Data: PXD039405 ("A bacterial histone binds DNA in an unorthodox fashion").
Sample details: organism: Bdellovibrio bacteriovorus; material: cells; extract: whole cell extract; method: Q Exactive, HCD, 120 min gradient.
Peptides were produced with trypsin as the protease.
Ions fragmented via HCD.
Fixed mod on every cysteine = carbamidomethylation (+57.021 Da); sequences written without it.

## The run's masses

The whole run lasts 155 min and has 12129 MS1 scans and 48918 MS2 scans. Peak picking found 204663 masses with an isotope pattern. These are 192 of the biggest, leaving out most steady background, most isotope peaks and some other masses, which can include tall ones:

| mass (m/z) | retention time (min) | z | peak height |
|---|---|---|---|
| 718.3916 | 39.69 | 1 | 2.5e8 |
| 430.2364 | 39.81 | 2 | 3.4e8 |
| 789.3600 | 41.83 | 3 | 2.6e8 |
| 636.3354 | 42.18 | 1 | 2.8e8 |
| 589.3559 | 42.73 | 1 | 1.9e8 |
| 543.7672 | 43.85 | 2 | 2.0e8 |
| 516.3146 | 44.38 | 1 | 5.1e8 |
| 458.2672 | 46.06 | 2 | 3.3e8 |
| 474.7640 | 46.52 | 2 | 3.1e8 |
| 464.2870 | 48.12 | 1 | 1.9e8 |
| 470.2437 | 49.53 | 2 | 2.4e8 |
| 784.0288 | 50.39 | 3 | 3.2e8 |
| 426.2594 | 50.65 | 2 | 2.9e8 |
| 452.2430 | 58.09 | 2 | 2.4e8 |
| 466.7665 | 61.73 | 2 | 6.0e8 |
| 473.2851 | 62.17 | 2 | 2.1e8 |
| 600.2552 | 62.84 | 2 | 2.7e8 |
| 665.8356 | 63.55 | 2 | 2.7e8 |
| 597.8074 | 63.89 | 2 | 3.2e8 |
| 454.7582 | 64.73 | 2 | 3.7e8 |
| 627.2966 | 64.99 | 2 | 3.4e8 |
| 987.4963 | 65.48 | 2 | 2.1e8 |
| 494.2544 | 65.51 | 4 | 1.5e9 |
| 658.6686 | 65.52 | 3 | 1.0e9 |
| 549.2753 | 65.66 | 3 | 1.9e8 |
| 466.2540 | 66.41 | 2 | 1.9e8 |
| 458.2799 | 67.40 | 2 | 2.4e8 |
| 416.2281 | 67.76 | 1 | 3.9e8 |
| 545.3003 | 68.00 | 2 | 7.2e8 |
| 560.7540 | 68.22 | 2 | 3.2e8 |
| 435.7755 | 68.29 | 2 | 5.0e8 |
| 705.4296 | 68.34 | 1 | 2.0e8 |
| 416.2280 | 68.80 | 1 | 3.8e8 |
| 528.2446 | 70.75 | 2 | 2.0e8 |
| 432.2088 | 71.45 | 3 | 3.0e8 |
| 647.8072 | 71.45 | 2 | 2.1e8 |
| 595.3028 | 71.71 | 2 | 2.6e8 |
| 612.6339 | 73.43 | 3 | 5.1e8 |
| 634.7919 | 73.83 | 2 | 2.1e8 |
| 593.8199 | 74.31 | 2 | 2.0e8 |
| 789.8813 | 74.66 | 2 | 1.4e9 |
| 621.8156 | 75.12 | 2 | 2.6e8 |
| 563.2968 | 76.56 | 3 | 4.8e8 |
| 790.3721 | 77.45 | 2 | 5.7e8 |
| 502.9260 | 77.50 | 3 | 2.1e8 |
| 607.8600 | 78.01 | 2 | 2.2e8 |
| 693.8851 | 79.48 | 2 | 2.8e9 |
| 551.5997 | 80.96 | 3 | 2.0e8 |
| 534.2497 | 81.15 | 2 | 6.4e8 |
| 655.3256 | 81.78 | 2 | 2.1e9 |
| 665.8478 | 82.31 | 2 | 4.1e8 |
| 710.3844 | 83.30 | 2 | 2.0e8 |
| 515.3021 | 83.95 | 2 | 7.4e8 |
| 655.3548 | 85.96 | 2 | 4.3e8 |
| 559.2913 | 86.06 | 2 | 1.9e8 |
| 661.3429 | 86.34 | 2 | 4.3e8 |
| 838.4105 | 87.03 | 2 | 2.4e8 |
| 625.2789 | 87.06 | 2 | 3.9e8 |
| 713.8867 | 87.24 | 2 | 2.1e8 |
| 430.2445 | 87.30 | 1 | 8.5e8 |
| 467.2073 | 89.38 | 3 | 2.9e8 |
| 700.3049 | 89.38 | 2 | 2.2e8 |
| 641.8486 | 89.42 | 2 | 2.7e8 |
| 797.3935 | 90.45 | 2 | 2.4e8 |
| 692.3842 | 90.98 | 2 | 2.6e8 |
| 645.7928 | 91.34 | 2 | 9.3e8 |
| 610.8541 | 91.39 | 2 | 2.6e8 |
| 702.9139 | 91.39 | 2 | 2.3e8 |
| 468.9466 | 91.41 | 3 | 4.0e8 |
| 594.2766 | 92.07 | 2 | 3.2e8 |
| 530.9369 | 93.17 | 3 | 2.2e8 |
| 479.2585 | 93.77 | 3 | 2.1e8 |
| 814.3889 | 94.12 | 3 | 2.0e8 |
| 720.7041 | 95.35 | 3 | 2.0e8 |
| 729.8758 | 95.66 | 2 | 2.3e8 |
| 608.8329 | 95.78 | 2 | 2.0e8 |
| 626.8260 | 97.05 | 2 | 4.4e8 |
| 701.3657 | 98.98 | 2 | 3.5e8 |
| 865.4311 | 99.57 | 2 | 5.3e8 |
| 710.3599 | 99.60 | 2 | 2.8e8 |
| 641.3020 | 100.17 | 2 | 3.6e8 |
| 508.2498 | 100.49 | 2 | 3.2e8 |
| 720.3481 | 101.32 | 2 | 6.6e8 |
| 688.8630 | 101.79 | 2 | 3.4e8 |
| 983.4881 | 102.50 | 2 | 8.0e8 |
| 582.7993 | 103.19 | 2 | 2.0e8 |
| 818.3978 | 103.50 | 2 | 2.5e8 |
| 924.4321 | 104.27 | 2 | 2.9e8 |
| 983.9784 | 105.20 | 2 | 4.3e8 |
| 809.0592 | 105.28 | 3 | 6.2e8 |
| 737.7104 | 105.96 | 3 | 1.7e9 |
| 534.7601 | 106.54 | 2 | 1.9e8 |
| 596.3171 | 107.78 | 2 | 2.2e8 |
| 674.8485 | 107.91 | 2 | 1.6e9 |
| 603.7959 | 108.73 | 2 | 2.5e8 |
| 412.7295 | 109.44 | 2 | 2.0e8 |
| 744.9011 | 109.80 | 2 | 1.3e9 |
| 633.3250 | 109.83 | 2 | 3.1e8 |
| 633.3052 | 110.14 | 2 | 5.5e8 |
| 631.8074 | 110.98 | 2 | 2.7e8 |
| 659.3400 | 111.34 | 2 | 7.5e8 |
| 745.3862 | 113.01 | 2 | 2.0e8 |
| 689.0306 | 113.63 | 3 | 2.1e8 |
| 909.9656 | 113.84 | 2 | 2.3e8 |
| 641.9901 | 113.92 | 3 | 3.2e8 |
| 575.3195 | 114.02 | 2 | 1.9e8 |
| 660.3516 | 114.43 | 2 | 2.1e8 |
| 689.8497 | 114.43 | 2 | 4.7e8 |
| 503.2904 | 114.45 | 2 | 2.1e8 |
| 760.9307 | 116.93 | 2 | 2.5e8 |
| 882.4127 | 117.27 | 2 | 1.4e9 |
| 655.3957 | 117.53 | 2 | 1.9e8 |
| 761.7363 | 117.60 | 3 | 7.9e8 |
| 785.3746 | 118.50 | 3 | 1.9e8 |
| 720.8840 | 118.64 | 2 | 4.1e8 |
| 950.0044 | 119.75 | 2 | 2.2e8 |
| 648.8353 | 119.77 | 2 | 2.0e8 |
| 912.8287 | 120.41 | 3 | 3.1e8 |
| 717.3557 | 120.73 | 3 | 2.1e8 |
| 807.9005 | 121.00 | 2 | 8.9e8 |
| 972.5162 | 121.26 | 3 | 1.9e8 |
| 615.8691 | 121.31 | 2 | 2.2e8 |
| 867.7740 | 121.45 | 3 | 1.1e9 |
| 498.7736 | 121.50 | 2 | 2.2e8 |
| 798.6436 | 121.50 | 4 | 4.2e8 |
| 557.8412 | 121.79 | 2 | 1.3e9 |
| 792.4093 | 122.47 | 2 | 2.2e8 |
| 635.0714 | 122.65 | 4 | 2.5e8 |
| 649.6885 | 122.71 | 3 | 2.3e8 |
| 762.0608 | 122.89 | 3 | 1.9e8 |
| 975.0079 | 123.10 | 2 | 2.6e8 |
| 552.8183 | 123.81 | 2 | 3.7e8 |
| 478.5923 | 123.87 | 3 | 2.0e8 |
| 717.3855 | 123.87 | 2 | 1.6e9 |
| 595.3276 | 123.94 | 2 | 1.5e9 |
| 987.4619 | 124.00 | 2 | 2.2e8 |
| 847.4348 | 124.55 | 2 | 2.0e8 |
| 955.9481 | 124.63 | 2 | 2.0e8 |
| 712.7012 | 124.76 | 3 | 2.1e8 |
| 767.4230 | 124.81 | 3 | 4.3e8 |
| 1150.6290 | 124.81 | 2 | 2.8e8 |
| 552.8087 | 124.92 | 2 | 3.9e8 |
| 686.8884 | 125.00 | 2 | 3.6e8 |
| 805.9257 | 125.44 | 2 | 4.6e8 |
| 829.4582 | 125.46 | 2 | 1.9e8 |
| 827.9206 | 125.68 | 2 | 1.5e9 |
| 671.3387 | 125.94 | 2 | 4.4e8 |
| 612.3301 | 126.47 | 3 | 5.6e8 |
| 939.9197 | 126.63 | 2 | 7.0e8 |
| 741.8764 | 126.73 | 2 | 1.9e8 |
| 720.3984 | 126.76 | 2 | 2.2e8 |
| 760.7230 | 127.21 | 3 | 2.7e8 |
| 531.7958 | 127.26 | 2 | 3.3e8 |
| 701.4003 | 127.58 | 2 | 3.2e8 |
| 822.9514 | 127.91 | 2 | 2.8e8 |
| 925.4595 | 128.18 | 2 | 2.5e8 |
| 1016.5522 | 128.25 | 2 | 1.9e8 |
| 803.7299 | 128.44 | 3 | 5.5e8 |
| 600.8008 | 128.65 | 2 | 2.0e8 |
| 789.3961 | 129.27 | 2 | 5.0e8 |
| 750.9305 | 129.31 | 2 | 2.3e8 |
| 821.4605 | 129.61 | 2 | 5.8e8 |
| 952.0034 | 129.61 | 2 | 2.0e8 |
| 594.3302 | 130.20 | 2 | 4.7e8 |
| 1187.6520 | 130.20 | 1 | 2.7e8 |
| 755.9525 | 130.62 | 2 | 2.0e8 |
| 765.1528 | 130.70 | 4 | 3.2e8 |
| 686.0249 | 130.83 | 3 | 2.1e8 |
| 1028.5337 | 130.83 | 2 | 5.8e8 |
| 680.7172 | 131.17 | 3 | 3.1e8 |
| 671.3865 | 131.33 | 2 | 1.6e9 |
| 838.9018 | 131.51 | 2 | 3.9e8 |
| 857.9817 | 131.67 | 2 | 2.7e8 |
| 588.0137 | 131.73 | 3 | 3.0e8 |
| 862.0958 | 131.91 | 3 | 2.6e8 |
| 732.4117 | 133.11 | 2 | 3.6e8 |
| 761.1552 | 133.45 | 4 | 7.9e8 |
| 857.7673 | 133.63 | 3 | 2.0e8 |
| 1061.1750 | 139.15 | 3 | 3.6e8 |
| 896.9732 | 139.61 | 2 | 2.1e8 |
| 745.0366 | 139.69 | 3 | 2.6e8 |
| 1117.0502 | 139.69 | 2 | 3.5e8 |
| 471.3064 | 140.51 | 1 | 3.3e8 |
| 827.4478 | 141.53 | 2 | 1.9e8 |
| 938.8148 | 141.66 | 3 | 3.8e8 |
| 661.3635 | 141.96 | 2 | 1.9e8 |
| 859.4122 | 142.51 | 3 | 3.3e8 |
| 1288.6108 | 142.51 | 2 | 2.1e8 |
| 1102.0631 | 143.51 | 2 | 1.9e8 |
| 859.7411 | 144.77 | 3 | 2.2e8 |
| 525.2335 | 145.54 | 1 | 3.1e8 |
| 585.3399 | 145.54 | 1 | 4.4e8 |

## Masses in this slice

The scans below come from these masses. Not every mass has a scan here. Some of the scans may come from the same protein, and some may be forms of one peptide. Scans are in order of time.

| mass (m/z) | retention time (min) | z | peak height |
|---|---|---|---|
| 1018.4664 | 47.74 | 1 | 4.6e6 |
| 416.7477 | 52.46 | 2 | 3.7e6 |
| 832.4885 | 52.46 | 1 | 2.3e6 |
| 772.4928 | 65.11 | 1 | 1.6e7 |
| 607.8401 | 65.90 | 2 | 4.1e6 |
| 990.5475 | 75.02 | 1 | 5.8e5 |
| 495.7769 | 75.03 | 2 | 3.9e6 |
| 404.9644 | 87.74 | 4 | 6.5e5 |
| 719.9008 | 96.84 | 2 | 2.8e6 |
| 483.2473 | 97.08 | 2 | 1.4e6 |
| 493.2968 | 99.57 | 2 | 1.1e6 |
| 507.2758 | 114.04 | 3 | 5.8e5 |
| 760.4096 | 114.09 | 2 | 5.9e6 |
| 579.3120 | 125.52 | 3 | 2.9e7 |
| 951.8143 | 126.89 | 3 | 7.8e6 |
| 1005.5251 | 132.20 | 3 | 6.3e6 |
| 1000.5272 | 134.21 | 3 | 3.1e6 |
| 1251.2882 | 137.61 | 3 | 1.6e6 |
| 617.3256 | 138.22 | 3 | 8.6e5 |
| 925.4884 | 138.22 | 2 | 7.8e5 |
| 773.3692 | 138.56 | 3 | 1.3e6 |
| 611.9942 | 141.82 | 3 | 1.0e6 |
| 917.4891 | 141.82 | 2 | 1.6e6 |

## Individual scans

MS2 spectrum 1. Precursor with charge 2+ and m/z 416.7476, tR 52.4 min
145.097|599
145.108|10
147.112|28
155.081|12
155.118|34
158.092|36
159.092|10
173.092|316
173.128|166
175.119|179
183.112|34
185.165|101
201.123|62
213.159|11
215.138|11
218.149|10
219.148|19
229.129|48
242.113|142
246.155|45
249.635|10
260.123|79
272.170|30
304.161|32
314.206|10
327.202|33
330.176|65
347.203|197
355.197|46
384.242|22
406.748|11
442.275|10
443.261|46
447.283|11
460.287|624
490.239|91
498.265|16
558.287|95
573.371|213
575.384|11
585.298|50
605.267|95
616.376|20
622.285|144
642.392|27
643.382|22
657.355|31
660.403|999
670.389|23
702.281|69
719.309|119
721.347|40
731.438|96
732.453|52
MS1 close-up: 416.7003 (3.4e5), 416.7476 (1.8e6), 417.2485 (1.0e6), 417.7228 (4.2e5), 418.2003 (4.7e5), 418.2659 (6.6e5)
Best hit: TASIITAR - near certain, 99%
Fragment ions: a2 145.097; b2-H2O 155.081; y1-NH3 158.092; b2 173.092; internal SI-CO 173.128; y1 175.119; internal SI-H2O 183.112; internal SI 201.123; internal IT 215.138; y2-NH3 229.129; b3-H2O 242.113; y2 246.155; b3 260.123; internal SII 314.206; y3-NH3 330.176; y3 347.203; b4-H2O 355.197; y4-H2O 442.275; y4-NH3 443.261; y4 460.287; y5 573.371; y6-H2O 642.392; y6-NH3 643.382; y6 660.403; y7 731.438

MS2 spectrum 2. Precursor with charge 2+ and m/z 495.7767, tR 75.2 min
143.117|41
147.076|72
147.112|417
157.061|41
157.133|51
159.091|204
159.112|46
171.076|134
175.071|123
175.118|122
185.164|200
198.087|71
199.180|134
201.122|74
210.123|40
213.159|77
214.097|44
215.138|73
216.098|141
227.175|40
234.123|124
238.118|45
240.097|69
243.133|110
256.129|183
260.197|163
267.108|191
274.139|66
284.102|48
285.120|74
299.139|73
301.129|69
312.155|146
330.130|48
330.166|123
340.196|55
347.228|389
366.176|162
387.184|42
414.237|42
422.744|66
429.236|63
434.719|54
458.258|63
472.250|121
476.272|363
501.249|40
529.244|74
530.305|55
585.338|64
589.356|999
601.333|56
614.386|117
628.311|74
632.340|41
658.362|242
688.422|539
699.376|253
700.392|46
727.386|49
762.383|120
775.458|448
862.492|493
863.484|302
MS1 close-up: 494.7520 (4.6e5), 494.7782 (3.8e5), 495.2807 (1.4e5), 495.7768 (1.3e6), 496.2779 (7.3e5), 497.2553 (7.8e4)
Best hit: GASSVLESIK - near certain, 99%
Fragment ions: internal SS-CO 147.076; y1 147.112; internal SS-H2O 157.061; internal SS 175.071; internal VL-CO 185.164; b3-H2O 198.087; internal SI 201.122; internal VL 213.159; internal LE-CO 215.138; b3 216.098; internal LE 243.133; internal SSV-H2O 256.129; y2 260.197; internal SSV 274.139; b4-H2O 285.120; internal LES-H2O 312.155; internal LES 330.166; y3 347.228; y8-H2O++ 422.744; internal SVLE 429.236; y4-H2O 458.258; y4 476.272; y5 589.356; y6 688.422; y7 775.458; y8 862.492

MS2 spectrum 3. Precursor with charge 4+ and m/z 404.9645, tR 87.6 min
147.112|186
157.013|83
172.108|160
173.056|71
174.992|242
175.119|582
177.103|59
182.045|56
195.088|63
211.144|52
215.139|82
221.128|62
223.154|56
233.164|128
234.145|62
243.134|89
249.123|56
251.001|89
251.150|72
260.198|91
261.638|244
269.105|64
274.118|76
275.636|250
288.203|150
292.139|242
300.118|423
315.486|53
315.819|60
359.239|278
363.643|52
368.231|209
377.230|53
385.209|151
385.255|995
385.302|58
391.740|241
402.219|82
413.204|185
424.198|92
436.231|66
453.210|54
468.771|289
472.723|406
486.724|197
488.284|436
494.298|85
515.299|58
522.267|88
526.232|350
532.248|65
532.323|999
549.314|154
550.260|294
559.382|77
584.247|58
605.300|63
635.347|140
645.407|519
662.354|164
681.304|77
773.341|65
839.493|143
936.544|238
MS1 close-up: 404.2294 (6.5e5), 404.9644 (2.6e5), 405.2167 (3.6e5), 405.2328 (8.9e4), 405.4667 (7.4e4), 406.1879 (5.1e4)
Best hit: PSDIHMPGHIFPIR - near certain, 99%
Fragment ions: y1 175.119; internal GH 195.088; internal PI 211.144; internal IH-CO 223.154; internal IH 251.150; internal HM 269.105; b5++ 275.636; y2 288.203; internal PGH 292.139; b3 300.118; y3-NH3 368.231; a4 385.209; y3 385.255; y6++ 391.740; y10+++ 402.219; b4 413.204; internal SDIH 453.210; y8++ 468.771; b9++ 486.724; y4-NH3 515.299; a5 522.267; b5-H2O 532.248; y4 532.323; b5 550.260; y5 645.407; b6 681.304; y7 839.493; y8 936.544

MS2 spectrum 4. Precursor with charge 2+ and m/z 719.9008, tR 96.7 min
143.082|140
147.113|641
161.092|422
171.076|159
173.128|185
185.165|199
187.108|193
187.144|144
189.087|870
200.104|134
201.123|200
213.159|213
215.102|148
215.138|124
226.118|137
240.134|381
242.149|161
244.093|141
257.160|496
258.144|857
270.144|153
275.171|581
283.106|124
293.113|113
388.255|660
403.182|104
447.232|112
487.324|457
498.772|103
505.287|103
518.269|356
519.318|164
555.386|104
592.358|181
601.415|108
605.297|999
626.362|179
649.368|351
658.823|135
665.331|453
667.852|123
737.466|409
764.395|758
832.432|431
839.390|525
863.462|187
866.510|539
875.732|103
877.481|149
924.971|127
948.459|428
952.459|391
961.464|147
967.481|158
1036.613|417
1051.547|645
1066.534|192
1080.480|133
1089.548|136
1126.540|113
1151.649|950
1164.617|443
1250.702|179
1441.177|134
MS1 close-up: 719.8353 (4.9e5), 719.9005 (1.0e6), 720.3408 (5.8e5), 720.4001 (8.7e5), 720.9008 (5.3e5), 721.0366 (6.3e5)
Best hit: STVDGLEHLVIQK - near certain, 99%
Fragment ions: y1 147.113; a2 161.092; b2-H2O 171.076; internal TV-CO 173.128; internal LV-CO 185.165; internal VD-CO 187.108; b2 189.087; internal TV 201.123; internal LV 213.159; internal VD 215.102; internal IQ 242.149; y2-H2O 257.160; y2-NH3 258.144; b3-H2O 270.144; y2 275.171; y3 388.255; b4 403.182; y4 487.324; y6 737.466; b8 839.390; y7 866.510; y9 1036.613; b10 1051.547; y10 1151.649; b11 1164.617; y11 1250.702

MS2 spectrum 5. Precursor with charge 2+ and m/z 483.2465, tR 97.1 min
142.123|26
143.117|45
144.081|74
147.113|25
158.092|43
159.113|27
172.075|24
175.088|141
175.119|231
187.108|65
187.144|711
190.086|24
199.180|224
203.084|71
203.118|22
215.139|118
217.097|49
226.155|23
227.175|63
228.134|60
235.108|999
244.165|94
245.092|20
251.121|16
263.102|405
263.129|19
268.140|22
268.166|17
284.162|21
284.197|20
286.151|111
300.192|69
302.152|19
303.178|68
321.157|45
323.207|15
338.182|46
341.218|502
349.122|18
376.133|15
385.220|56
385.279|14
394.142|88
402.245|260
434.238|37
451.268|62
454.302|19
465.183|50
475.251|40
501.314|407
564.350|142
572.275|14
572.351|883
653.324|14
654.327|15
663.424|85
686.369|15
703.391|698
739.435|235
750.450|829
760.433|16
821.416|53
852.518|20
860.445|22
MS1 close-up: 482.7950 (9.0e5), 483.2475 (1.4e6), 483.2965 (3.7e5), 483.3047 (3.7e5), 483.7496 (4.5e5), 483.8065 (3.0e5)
Best hit: DFMAVVQR - near certain, 99%
Fragment ions: y1-NH3 158.092; y1 175.119; internal MA 203.084; internal VQ 228.134; a2 235.108; b2-H2O 245.092; b2 263.102; y2-NH3 286.151; internal MAV 302.152; y2 303.178; b3-H2O 376.133; y3-NH3 385.220; b3 394.142; y3 402.245; b4 465.183; y4 501.314; y5 572.351; y6-NH3 686.369; y6 703.391

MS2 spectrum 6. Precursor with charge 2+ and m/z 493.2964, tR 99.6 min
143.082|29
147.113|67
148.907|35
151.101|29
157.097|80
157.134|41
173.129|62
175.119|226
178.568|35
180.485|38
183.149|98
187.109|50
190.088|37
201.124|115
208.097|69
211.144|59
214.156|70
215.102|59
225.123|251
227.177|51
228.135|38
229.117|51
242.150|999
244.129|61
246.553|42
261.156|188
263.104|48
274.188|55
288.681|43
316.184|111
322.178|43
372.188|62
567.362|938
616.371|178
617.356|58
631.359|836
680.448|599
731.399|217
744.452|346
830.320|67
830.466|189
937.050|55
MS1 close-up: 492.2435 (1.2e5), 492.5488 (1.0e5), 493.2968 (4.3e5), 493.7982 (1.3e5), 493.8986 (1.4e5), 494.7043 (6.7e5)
Best hit: LQLPLM[Oxidation]VR - very likely, 95%
Fragment ions: y1 175.119; internal LP-CO 183.149; internal LP 211.144; a2 214.156; b2-NH3 225.123; b2 242.150; y2 274.188; y5++ 316.184; y5-CH4SO 567.362; y5 631.359; y6-CH4SO 680.448

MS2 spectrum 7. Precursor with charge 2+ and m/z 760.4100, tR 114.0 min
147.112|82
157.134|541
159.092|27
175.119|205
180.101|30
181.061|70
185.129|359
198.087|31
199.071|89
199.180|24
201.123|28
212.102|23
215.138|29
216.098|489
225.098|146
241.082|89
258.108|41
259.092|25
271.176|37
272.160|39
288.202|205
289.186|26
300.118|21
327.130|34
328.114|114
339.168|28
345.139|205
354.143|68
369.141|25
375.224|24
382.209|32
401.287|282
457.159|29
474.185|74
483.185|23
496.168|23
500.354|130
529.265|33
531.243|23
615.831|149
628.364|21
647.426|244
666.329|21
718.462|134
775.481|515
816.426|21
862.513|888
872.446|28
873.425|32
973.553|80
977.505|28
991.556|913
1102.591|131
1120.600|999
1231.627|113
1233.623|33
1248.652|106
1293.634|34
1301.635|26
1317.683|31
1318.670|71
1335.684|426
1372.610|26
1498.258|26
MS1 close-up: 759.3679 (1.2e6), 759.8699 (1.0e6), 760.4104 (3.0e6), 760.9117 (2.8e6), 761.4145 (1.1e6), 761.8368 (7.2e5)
Best hit: AISQEESGAFVLLR - near certain, 99%
Fragment ions: a2 157.134; y1 175.119; b2 185.129; internal SQ-H2O 198.087; internal IS 201.123; internal SQ 216.098; internal EE-H2O 241.082; internal QE 258.108; internal EE 259.092; y2-NH3 271.176; b3 272.160; y2 288.202; internal SQE-H2O 327.130; internal SQE 345.139; b4-H2O 382.209; y3 401.287; internal SQEE 474.185; y4 500.354; b5 529.265; y11-H2O++ 615.831; y5 647.426; y6 718.462; y7 775.481; y8 862.513; y9-H2O 973.553; y9 991.556; y10-H2O 1102.591; y10 1120.600; y11-NH3 1231.627; y11 1248.652; y12-H2O 1317.683; y12-NH3 1318.670; y12 1335.684

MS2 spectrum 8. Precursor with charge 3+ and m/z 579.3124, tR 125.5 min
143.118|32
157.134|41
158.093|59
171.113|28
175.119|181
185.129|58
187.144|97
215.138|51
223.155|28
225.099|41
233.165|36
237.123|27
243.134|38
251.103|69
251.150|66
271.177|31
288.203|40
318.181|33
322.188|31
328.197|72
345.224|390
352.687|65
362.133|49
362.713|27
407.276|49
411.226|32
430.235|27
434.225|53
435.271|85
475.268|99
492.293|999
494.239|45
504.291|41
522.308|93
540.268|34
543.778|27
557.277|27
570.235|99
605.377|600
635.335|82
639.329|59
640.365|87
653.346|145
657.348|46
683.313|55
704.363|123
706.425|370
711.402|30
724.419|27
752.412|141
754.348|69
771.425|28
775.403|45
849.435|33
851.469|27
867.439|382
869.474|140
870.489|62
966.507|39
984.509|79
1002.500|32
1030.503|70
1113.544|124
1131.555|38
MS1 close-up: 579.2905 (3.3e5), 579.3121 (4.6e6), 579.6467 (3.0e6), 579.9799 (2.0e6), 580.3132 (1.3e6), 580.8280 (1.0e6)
Best hit: LALHSMVDYTLFGIR - near certain, 99%
Fragment ions: internal GI-CO 143.118; a2 157.134; y1-NH3 158.093; internal GI 171.113; y1 175.119; b2 185.129; internal TL-CO 187.144; internal TL 215.138; internal LH-CO 223.155; internal HS 225.099; internal LH 251.150; y2-NH3 271.177; y2 288.203; internal LFG 318.181; internal ALH 322.188; y3-NH3 328.197; y3 345.224; a4 407.276; b8++ 434.225; b4 435.271; y4-NH3 475.268; y4 492.293; b5-H2O 504.291; b5 522.308; b10-H2O++ 557.277; y5 605.377; b6-H2O 635.335; b6 653.346; y6 706.425; a7 724.419; b7 752.412; b8-H2O 849.435; y7-H2O 851.469; b8 867.439; y8-H2O 966.507; y8 984.509; b9 1030.503; b10-H2O 1113.544; b10 1131.555

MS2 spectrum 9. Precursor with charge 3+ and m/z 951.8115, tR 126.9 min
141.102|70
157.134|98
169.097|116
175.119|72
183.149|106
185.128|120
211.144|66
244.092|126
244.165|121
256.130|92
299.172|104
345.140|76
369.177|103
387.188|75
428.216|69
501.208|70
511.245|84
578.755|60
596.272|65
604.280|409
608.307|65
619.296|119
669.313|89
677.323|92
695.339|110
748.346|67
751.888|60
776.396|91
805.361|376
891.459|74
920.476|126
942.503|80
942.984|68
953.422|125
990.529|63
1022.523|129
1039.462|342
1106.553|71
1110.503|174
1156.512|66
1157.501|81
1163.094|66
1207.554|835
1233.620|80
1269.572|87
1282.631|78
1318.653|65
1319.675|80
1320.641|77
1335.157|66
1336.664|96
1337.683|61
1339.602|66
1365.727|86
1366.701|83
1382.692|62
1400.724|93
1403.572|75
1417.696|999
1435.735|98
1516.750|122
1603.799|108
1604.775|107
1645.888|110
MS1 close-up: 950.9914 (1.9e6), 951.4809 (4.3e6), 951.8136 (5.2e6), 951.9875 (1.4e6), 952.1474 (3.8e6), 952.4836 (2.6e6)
Best hit: LANETLVEELHSVPLPASFGENMQAR at M+1 - near certain, 99%
Fragment ions: internal PA-CO 141.102; a2 157.134; internal PA 169.097; y1 175.119; internal PL-CO 183.149; b2 185.128; internal PL 211.144; internal NE 244.092; internal PAS 256.130; b3 299.172; internal NET 345.140; b4 428.216; b5-H2O 511.245; y11++ 604.280; y5 619.296; y6 748.346; y7 805.361; b18-NH3++ 942.503; y9 1039.462; y10 1110.503; y11 1207.554; b12-H2O 1318.653; y12 1320.641; b12 1336.664; y13 1417.696; b13 1435.735; y14 1516.750; y15 1603.799; b15 1645.888

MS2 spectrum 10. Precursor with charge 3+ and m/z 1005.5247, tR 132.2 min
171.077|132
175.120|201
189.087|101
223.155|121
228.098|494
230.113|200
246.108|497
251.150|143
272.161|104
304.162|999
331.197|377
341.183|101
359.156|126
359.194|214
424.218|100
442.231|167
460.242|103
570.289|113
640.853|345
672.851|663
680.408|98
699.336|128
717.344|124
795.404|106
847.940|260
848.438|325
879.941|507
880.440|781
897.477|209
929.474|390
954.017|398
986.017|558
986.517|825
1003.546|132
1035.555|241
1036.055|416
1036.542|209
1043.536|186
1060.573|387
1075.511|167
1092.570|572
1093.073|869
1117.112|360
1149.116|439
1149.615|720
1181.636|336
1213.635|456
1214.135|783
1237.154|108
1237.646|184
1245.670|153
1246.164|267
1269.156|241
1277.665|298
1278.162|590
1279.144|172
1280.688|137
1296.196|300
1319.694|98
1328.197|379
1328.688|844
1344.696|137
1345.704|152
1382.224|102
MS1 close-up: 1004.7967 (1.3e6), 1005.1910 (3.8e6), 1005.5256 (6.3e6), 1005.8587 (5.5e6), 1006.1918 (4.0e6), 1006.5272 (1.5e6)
Best hit: TSGLTQELNVLVGLEDIRPTTPLM[Oxidation]DER at M+1 - near certain, 98%
Fragment ions: b2-H2O 171.077; y1 175.120; b2 189.087; b3-H2O 228.098; internal TQ 230.113; b3 246.108; internal GLT 272.161; y2 304.162; a4 331.197; b4-H2O 341.183; internal TQE 359.156; b4 359.194; b5-H2O 442.231; b5 460.242; b6-H2O 570.289; y11-CH4SO++ 640.853; y11++ 672.851; b7-H2O 699.336; b7 717.344; y15-CH4SO++ 847.940; y15-CH4SO++ isotope 848.438; y15++ 879.941; y15++ isotope 880.440; y16-CH4SO++ 897.477; y16++ 929.474; y17-CH4SO++ 954.017; y17++ 986.017; y17++ isotope 986.517; y18-CH4SO++ 1003.546; y18++ 1035.555; y18++ isotope 1036.055; b10 1043.536; b20-NH3++ 1060.573; y9 1075.511; y19++ 1092.570; y19++ isotope 1093.073; y20-CH4SO++ 1117.112; y20++ 1149.116; y20++ isotope 1149.615; y21-CH4SO++ 1181.636; y21++ 1213.635; y21++ isotope 1214.135; y22-CH4SO++ 1245.670; y22-CH4SO++ isotope 1246.164; y22-NH3++ 1269.156; y22++ 1277.665; y22++ isotope 1278.162; y23-CH4SO++ 1296.196; y23++ 1328.197; y23++ isotope 1328.688; y11 1344.696; y11 isotope 1345.704

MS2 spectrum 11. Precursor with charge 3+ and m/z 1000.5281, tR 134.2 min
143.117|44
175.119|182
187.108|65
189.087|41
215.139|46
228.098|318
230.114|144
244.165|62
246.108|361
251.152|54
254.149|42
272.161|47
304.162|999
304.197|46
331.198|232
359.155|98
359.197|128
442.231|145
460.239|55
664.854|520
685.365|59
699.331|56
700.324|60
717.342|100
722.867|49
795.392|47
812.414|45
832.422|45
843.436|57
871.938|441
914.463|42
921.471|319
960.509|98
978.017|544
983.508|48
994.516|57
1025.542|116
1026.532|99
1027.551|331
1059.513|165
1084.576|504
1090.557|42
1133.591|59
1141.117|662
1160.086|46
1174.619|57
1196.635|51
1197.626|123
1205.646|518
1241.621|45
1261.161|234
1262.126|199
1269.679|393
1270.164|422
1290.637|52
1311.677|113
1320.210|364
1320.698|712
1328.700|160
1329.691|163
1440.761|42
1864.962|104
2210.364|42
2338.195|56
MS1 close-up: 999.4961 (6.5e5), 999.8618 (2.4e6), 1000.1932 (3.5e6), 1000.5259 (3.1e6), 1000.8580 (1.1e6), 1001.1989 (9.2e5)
Best hit: TSGLTQELNVLVGLEDIRPTTPLMDER at M+2 - near certain, 99%
Fragment ions: y1 175.119; b2 189.087; internal LT 215.139; b3-H2O 228.098; internal TQ 230.114; b3 246.108; internal GLT-H2O 254.149; internal GLT 272.161; y2 304.162; a4 331.198; internal TQE 359.155; b4 359.197; b5-H2O 442.231; b5 460.239; y11++ 664.854; b7-H2O 699.331; b7-NH3 700.324; b7 717.342; b8-H2O 812.414; y14++ 843.436; y15++ 871.938; y16++ 921.471; y17++ 978.017; b10-H2O 1025.542; y18++ 1027.551; y9 1059.513; y19++ 1084.576; y20++ 1141.117; y21-H2O++ 1196.635; y21++ 1205.646; y22-NH3++ 1261.161; y22++ 1269.679; y11-NH3 1311.677; y11 1328.700

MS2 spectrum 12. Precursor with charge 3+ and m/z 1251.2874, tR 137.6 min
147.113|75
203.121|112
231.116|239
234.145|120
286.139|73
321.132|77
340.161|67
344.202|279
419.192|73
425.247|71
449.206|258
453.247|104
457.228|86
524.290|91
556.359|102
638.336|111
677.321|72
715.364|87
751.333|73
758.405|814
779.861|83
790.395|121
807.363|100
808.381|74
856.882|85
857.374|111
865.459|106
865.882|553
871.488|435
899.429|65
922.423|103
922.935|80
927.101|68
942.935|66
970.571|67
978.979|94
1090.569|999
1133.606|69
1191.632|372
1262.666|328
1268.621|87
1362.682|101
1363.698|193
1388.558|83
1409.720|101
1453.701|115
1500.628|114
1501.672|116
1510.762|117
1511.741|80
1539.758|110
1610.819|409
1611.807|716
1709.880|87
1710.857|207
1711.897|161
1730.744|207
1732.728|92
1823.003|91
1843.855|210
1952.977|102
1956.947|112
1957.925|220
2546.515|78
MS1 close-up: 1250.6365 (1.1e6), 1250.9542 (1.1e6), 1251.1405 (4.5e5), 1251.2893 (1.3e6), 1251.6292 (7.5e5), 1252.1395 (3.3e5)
Best hit: MVILVDDEDRENEGDLILAAEFATPQNINFMVK at M+2 - near certain, 99%
Fragment ions: y1 147.113; a2 203.121; b2 231.116; internal GDL 286.139; internal PQN 340.161; b3 344.202; internal AAEF 419.192; internal EFAT 449.206; internal PQNI 453.247; y4 524.290; b5 556.359; y5 638.336; b13++ 779.861; b14++ 808.381; b15-H2O++ 856.882; b15-NH3++ 857.374; y7 865.459; b15++ 865.882; b16++ 922.423; b17++ 978.979; y9 1090.569; y10 1191.632; y11 1262.666; y12 1409.720; b15 1730.744; b16 1843.855; b17 1956.947

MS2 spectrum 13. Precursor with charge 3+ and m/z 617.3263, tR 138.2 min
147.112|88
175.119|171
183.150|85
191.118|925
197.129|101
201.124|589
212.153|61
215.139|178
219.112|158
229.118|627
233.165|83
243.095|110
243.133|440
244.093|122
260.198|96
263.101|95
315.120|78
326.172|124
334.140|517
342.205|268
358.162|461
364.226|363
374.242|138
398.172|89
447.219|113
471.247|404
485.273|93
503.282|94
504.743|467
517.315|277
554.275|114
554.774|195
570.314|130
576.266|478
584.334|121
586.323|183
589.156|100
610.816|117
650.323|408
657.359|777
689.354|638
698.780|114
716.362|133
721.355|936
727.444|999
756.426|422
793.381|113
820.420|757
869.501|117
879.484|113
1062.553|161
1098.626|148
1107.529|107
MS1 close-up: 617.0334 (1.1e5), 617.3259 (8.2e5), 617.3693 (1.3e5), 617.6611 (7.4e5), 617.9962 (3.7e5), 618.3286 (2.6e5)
Best hit: AFDIEIVEIVAM[Oxidation]ENLK - near certain, 99%
Fragment ions: y1 147.112; a2 191.118; b2 219.112; y2 260.198; b3 334.140; internal EIV 342.205; internal DIE 358.162; y3 374.242; b4 447.219; internal DIEI 471.247; y4-H2O 485.273; y4 503.282; b5 576.266; y5-CH4SO 586.323; y5 650.323; y6-CH4SO 657.359; b6 689.354; y6 721.355; y7-CH4SO 756.426; y7 820.420; y9 1062.553

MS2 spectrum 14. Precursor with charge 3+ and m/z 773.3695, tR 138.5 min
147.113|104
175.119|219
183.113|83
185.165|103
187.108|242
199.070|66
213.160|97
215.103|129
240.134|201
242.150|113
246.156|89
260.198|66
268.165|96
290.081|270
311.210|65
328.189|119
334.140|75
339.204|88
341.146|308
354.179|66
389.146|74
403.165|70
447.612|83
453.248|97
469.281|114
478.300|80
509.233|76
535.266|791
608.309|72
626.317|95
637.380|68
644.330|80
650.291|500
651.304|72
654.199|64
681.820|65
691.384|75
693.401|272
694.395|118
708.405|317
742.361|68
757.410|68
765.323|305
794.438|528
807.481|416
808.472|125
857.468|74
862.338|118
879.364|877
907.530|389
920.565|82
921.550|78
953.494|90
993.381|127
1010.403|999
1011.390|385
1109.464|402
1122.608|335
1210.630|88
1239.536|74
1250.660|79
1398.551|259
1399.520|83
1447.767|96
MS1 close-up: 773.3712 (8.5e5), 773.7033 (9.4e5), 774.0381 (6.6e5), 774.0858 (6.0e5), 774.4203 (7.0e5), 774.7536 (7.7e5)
Best hit: LAGLNPAAVICEVMNDDGTMAR - near certain, 99%
Fragment ions: y1 175.119; internal VI-CO 185.165; internal VI 213.160; internal PAA 240.134; b3 242.150; y2 246.156; internal CE 290.081; internal PAAV 339.204; internal NPAA 354.179; internal ICE 403.165; b5 469.281; y5 535.266; y6 650.291; b8-NH3 691.384; b8 708.405; y7 765.323; b9 807.481; y8-NH3 862.338; y8 879.364; b10 920.565; y9-NH3 993.381; y9 1010.403; y10 1109.464; y12 1398.551

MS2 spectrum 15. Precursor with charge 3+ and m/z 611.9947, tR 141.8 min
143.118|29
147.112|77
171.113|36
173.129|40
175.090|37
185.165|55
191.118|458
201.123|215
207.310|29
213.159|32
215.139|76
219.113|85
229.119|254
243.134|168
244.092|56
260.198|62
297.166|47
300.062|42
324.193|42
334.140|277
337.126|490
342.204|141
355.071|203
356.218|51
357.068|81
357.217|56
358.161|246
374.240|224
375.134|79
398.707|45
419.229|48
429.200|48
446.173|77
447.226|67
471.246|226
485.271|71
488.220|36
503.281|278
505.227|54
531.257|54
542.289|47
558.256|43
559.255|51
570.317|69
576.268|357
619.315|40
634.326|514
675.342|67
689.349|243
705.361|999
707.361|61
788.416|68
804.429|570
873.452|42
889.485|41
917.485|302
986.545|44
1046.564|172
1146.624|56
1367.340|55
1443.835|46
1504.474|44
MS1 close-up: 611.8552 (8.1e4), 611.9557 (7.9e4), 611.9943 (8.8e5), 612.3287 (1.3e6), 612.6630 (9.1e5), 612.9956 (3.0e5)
Against scan 13, the neutral mass is about 15.99 Da lighter. Recurring here: that scan's b3, b4, b5, b6, y1, y2, y3 and y4. Moved by the same mass: scan 13's y5 to 634.326, y6 to 705.361, y7 to 804.429, y9 to 1046.564.
Best hit: AFDIEIVEIVAMENLK - near certain, 99%
Fragment ions: internal VA-CO 143.118; y1 147.112; internal VA 171.113; internal IV-CO 185.165; a2 191.118; internal DI-CO 201.123; internal IV 213.159; internal IE-CO 215.139; b2 219.113; internal DI 229.119; internal IE 243.134; internal EN 244.092; y2 260.198; internal EIV-H2O 324.193; b3 334.140; internal EIV 342.204; internal IEI 356.218; y3-NH3 357.217; internal DIE 358.161; y3 374.240; internal MEN 375.134; a4 419.229; internal AMEN 446.173; b4 447.226; internal DIEI 471.246; y4-H2O 485.271; internal MENL 488.220; y4 503.281; internal FDIE 505.227; b5-H2O 558.256; b5 576.268; y5 634.326; b6 689.349; y6 705.361; b7 788.416; y7 804.429; y15-NH3++ 873.452; parent++ 917.485; y9 1046.564

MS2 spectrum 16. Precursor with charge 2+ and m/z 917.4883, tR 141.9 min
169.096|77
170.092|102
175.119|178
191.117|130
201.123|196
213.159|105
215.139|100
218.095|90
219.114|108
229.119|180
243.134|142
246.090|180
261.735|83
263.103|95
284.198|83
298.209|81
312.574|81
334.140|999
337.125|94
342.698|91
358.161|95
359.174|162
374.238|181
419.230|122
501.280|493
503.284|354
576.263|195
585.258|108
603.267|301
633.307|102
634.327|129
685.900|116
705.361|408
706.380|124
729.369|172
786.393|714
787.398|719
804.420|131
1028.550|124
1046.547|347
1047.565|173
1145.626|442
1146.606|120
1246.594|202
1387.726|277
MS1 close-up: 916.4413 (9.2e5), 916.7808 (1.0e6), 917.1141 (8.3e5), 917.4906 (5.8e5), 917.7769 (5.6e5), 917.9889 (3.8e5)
Same neutral mass as scan 15, in a different charge state and at about the same time. The peaks in common include that scan's b3, b5, y3, y4, y5, y6, y7 and y9.
Best hit: AFDIEIVEIVAMENLK - near certain, 99%
Fragment ions: a2 191.117; internal DI-CO 201.123; internal IV 213.159; internal IE-CO 215.139; b2 219.114; internal DI 229.119; internal IE 243.134; internal FD 263.103; internal IVA 284.198; b3 334.140; internal DIE 358.161; y3 374.238; y4 503.284; b5 576.263; y5 634.327; y6 705.361; y7-NH3 787.398; y7 804.420; y9-H2O 1028.550; y9 1046.547; y10 1145.626; y12 1387.726

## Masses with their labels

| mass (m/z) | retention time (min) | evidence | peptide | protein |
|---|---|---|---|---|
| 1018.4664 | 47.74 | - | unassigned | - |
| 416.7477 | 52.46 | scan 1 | TASIITAR | Uncharacterized protein (Q6MJP4) |
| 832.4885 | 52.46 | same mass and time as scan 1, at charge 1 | TASIITAR | Uncharacterized protein (Q6MJP4) |
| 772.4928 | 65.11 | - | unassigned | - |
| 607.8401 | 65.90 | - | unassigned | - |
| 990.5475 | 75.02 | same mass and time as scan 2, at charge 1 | GASSVLESIK | ribA |
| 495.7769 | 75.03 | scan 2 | GASSVLESIK | ribA |
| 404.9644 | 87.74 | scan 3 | PSDIHMPGHIFPIR | ribA |
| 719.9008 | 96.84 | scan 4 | STVDGLEHLVIQK | ribA |
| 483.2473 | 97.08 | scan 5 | DFMAVVQR | ribA |
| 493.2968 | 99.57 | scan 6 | LQLPLM[Oxidation]VR | ribA |
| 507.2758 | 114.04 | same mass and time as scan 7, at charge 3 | AISQEESGAFVLLR | ribA |
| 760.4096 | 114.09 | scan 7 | AISQEESGAFVLLR | ribA |
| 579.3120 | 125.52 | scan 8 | LALHSMVDYTLFGIR | Uncharacterized protein (Q6MJP4) |
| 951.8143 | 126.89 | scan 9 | LANETLVEELHSVPLPASFGENMQAR at M+1 | ribA |
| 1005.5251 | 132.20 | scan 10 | TSGLTQELNVLVGLEDIRPTTPLM[Oxidation]DER at M+1 | ribA |
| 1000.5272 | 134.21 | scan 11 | TSGLTQELNVLVGLEDIRPTTPLMDER at M+2 | ribA |
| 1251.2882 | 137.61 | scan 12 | MVILVDDEDRENEGDLILAAEFATPQNINFMVK at M+2 | ribA |
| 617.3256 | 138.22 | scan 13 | AFDIEIVEIVAM[Oxidation]ENLK | ribA |
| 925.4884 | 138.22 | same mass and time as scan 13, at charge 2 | AFDIEIVEIVAM[Oxidation]ENLK | ribA |
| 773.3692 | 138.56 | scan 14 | LAGLNPAAVICEVMNDDGTMAR | ribA |
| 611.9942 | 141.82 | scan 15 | AFDIEIVEIVAMENLK | ribA |
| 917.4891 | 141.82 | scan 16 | AFDIEIVEIVAMENLK | ribA |

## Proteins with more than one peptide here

- Scans 1 and 8: 2 peptides of Uncharacterized protein (Bd2726, Q6MJP4). These scans cover residues 50-72 of its 924 residues.
- Scans 2, 3, 4, 5, 6, 7, 9, 10, 11, 12, 13, 14, 15 and 16: 11 peptides of 3,4-dihydroxy-2-butanone 4-phosphate synthase (ribA, Q6MIV8). These scans cover residues 18-50, 68-75, 120-133, 155-176, 202-227, 231-243, 264-295, 300-326 and 358-373 of its 376 residues.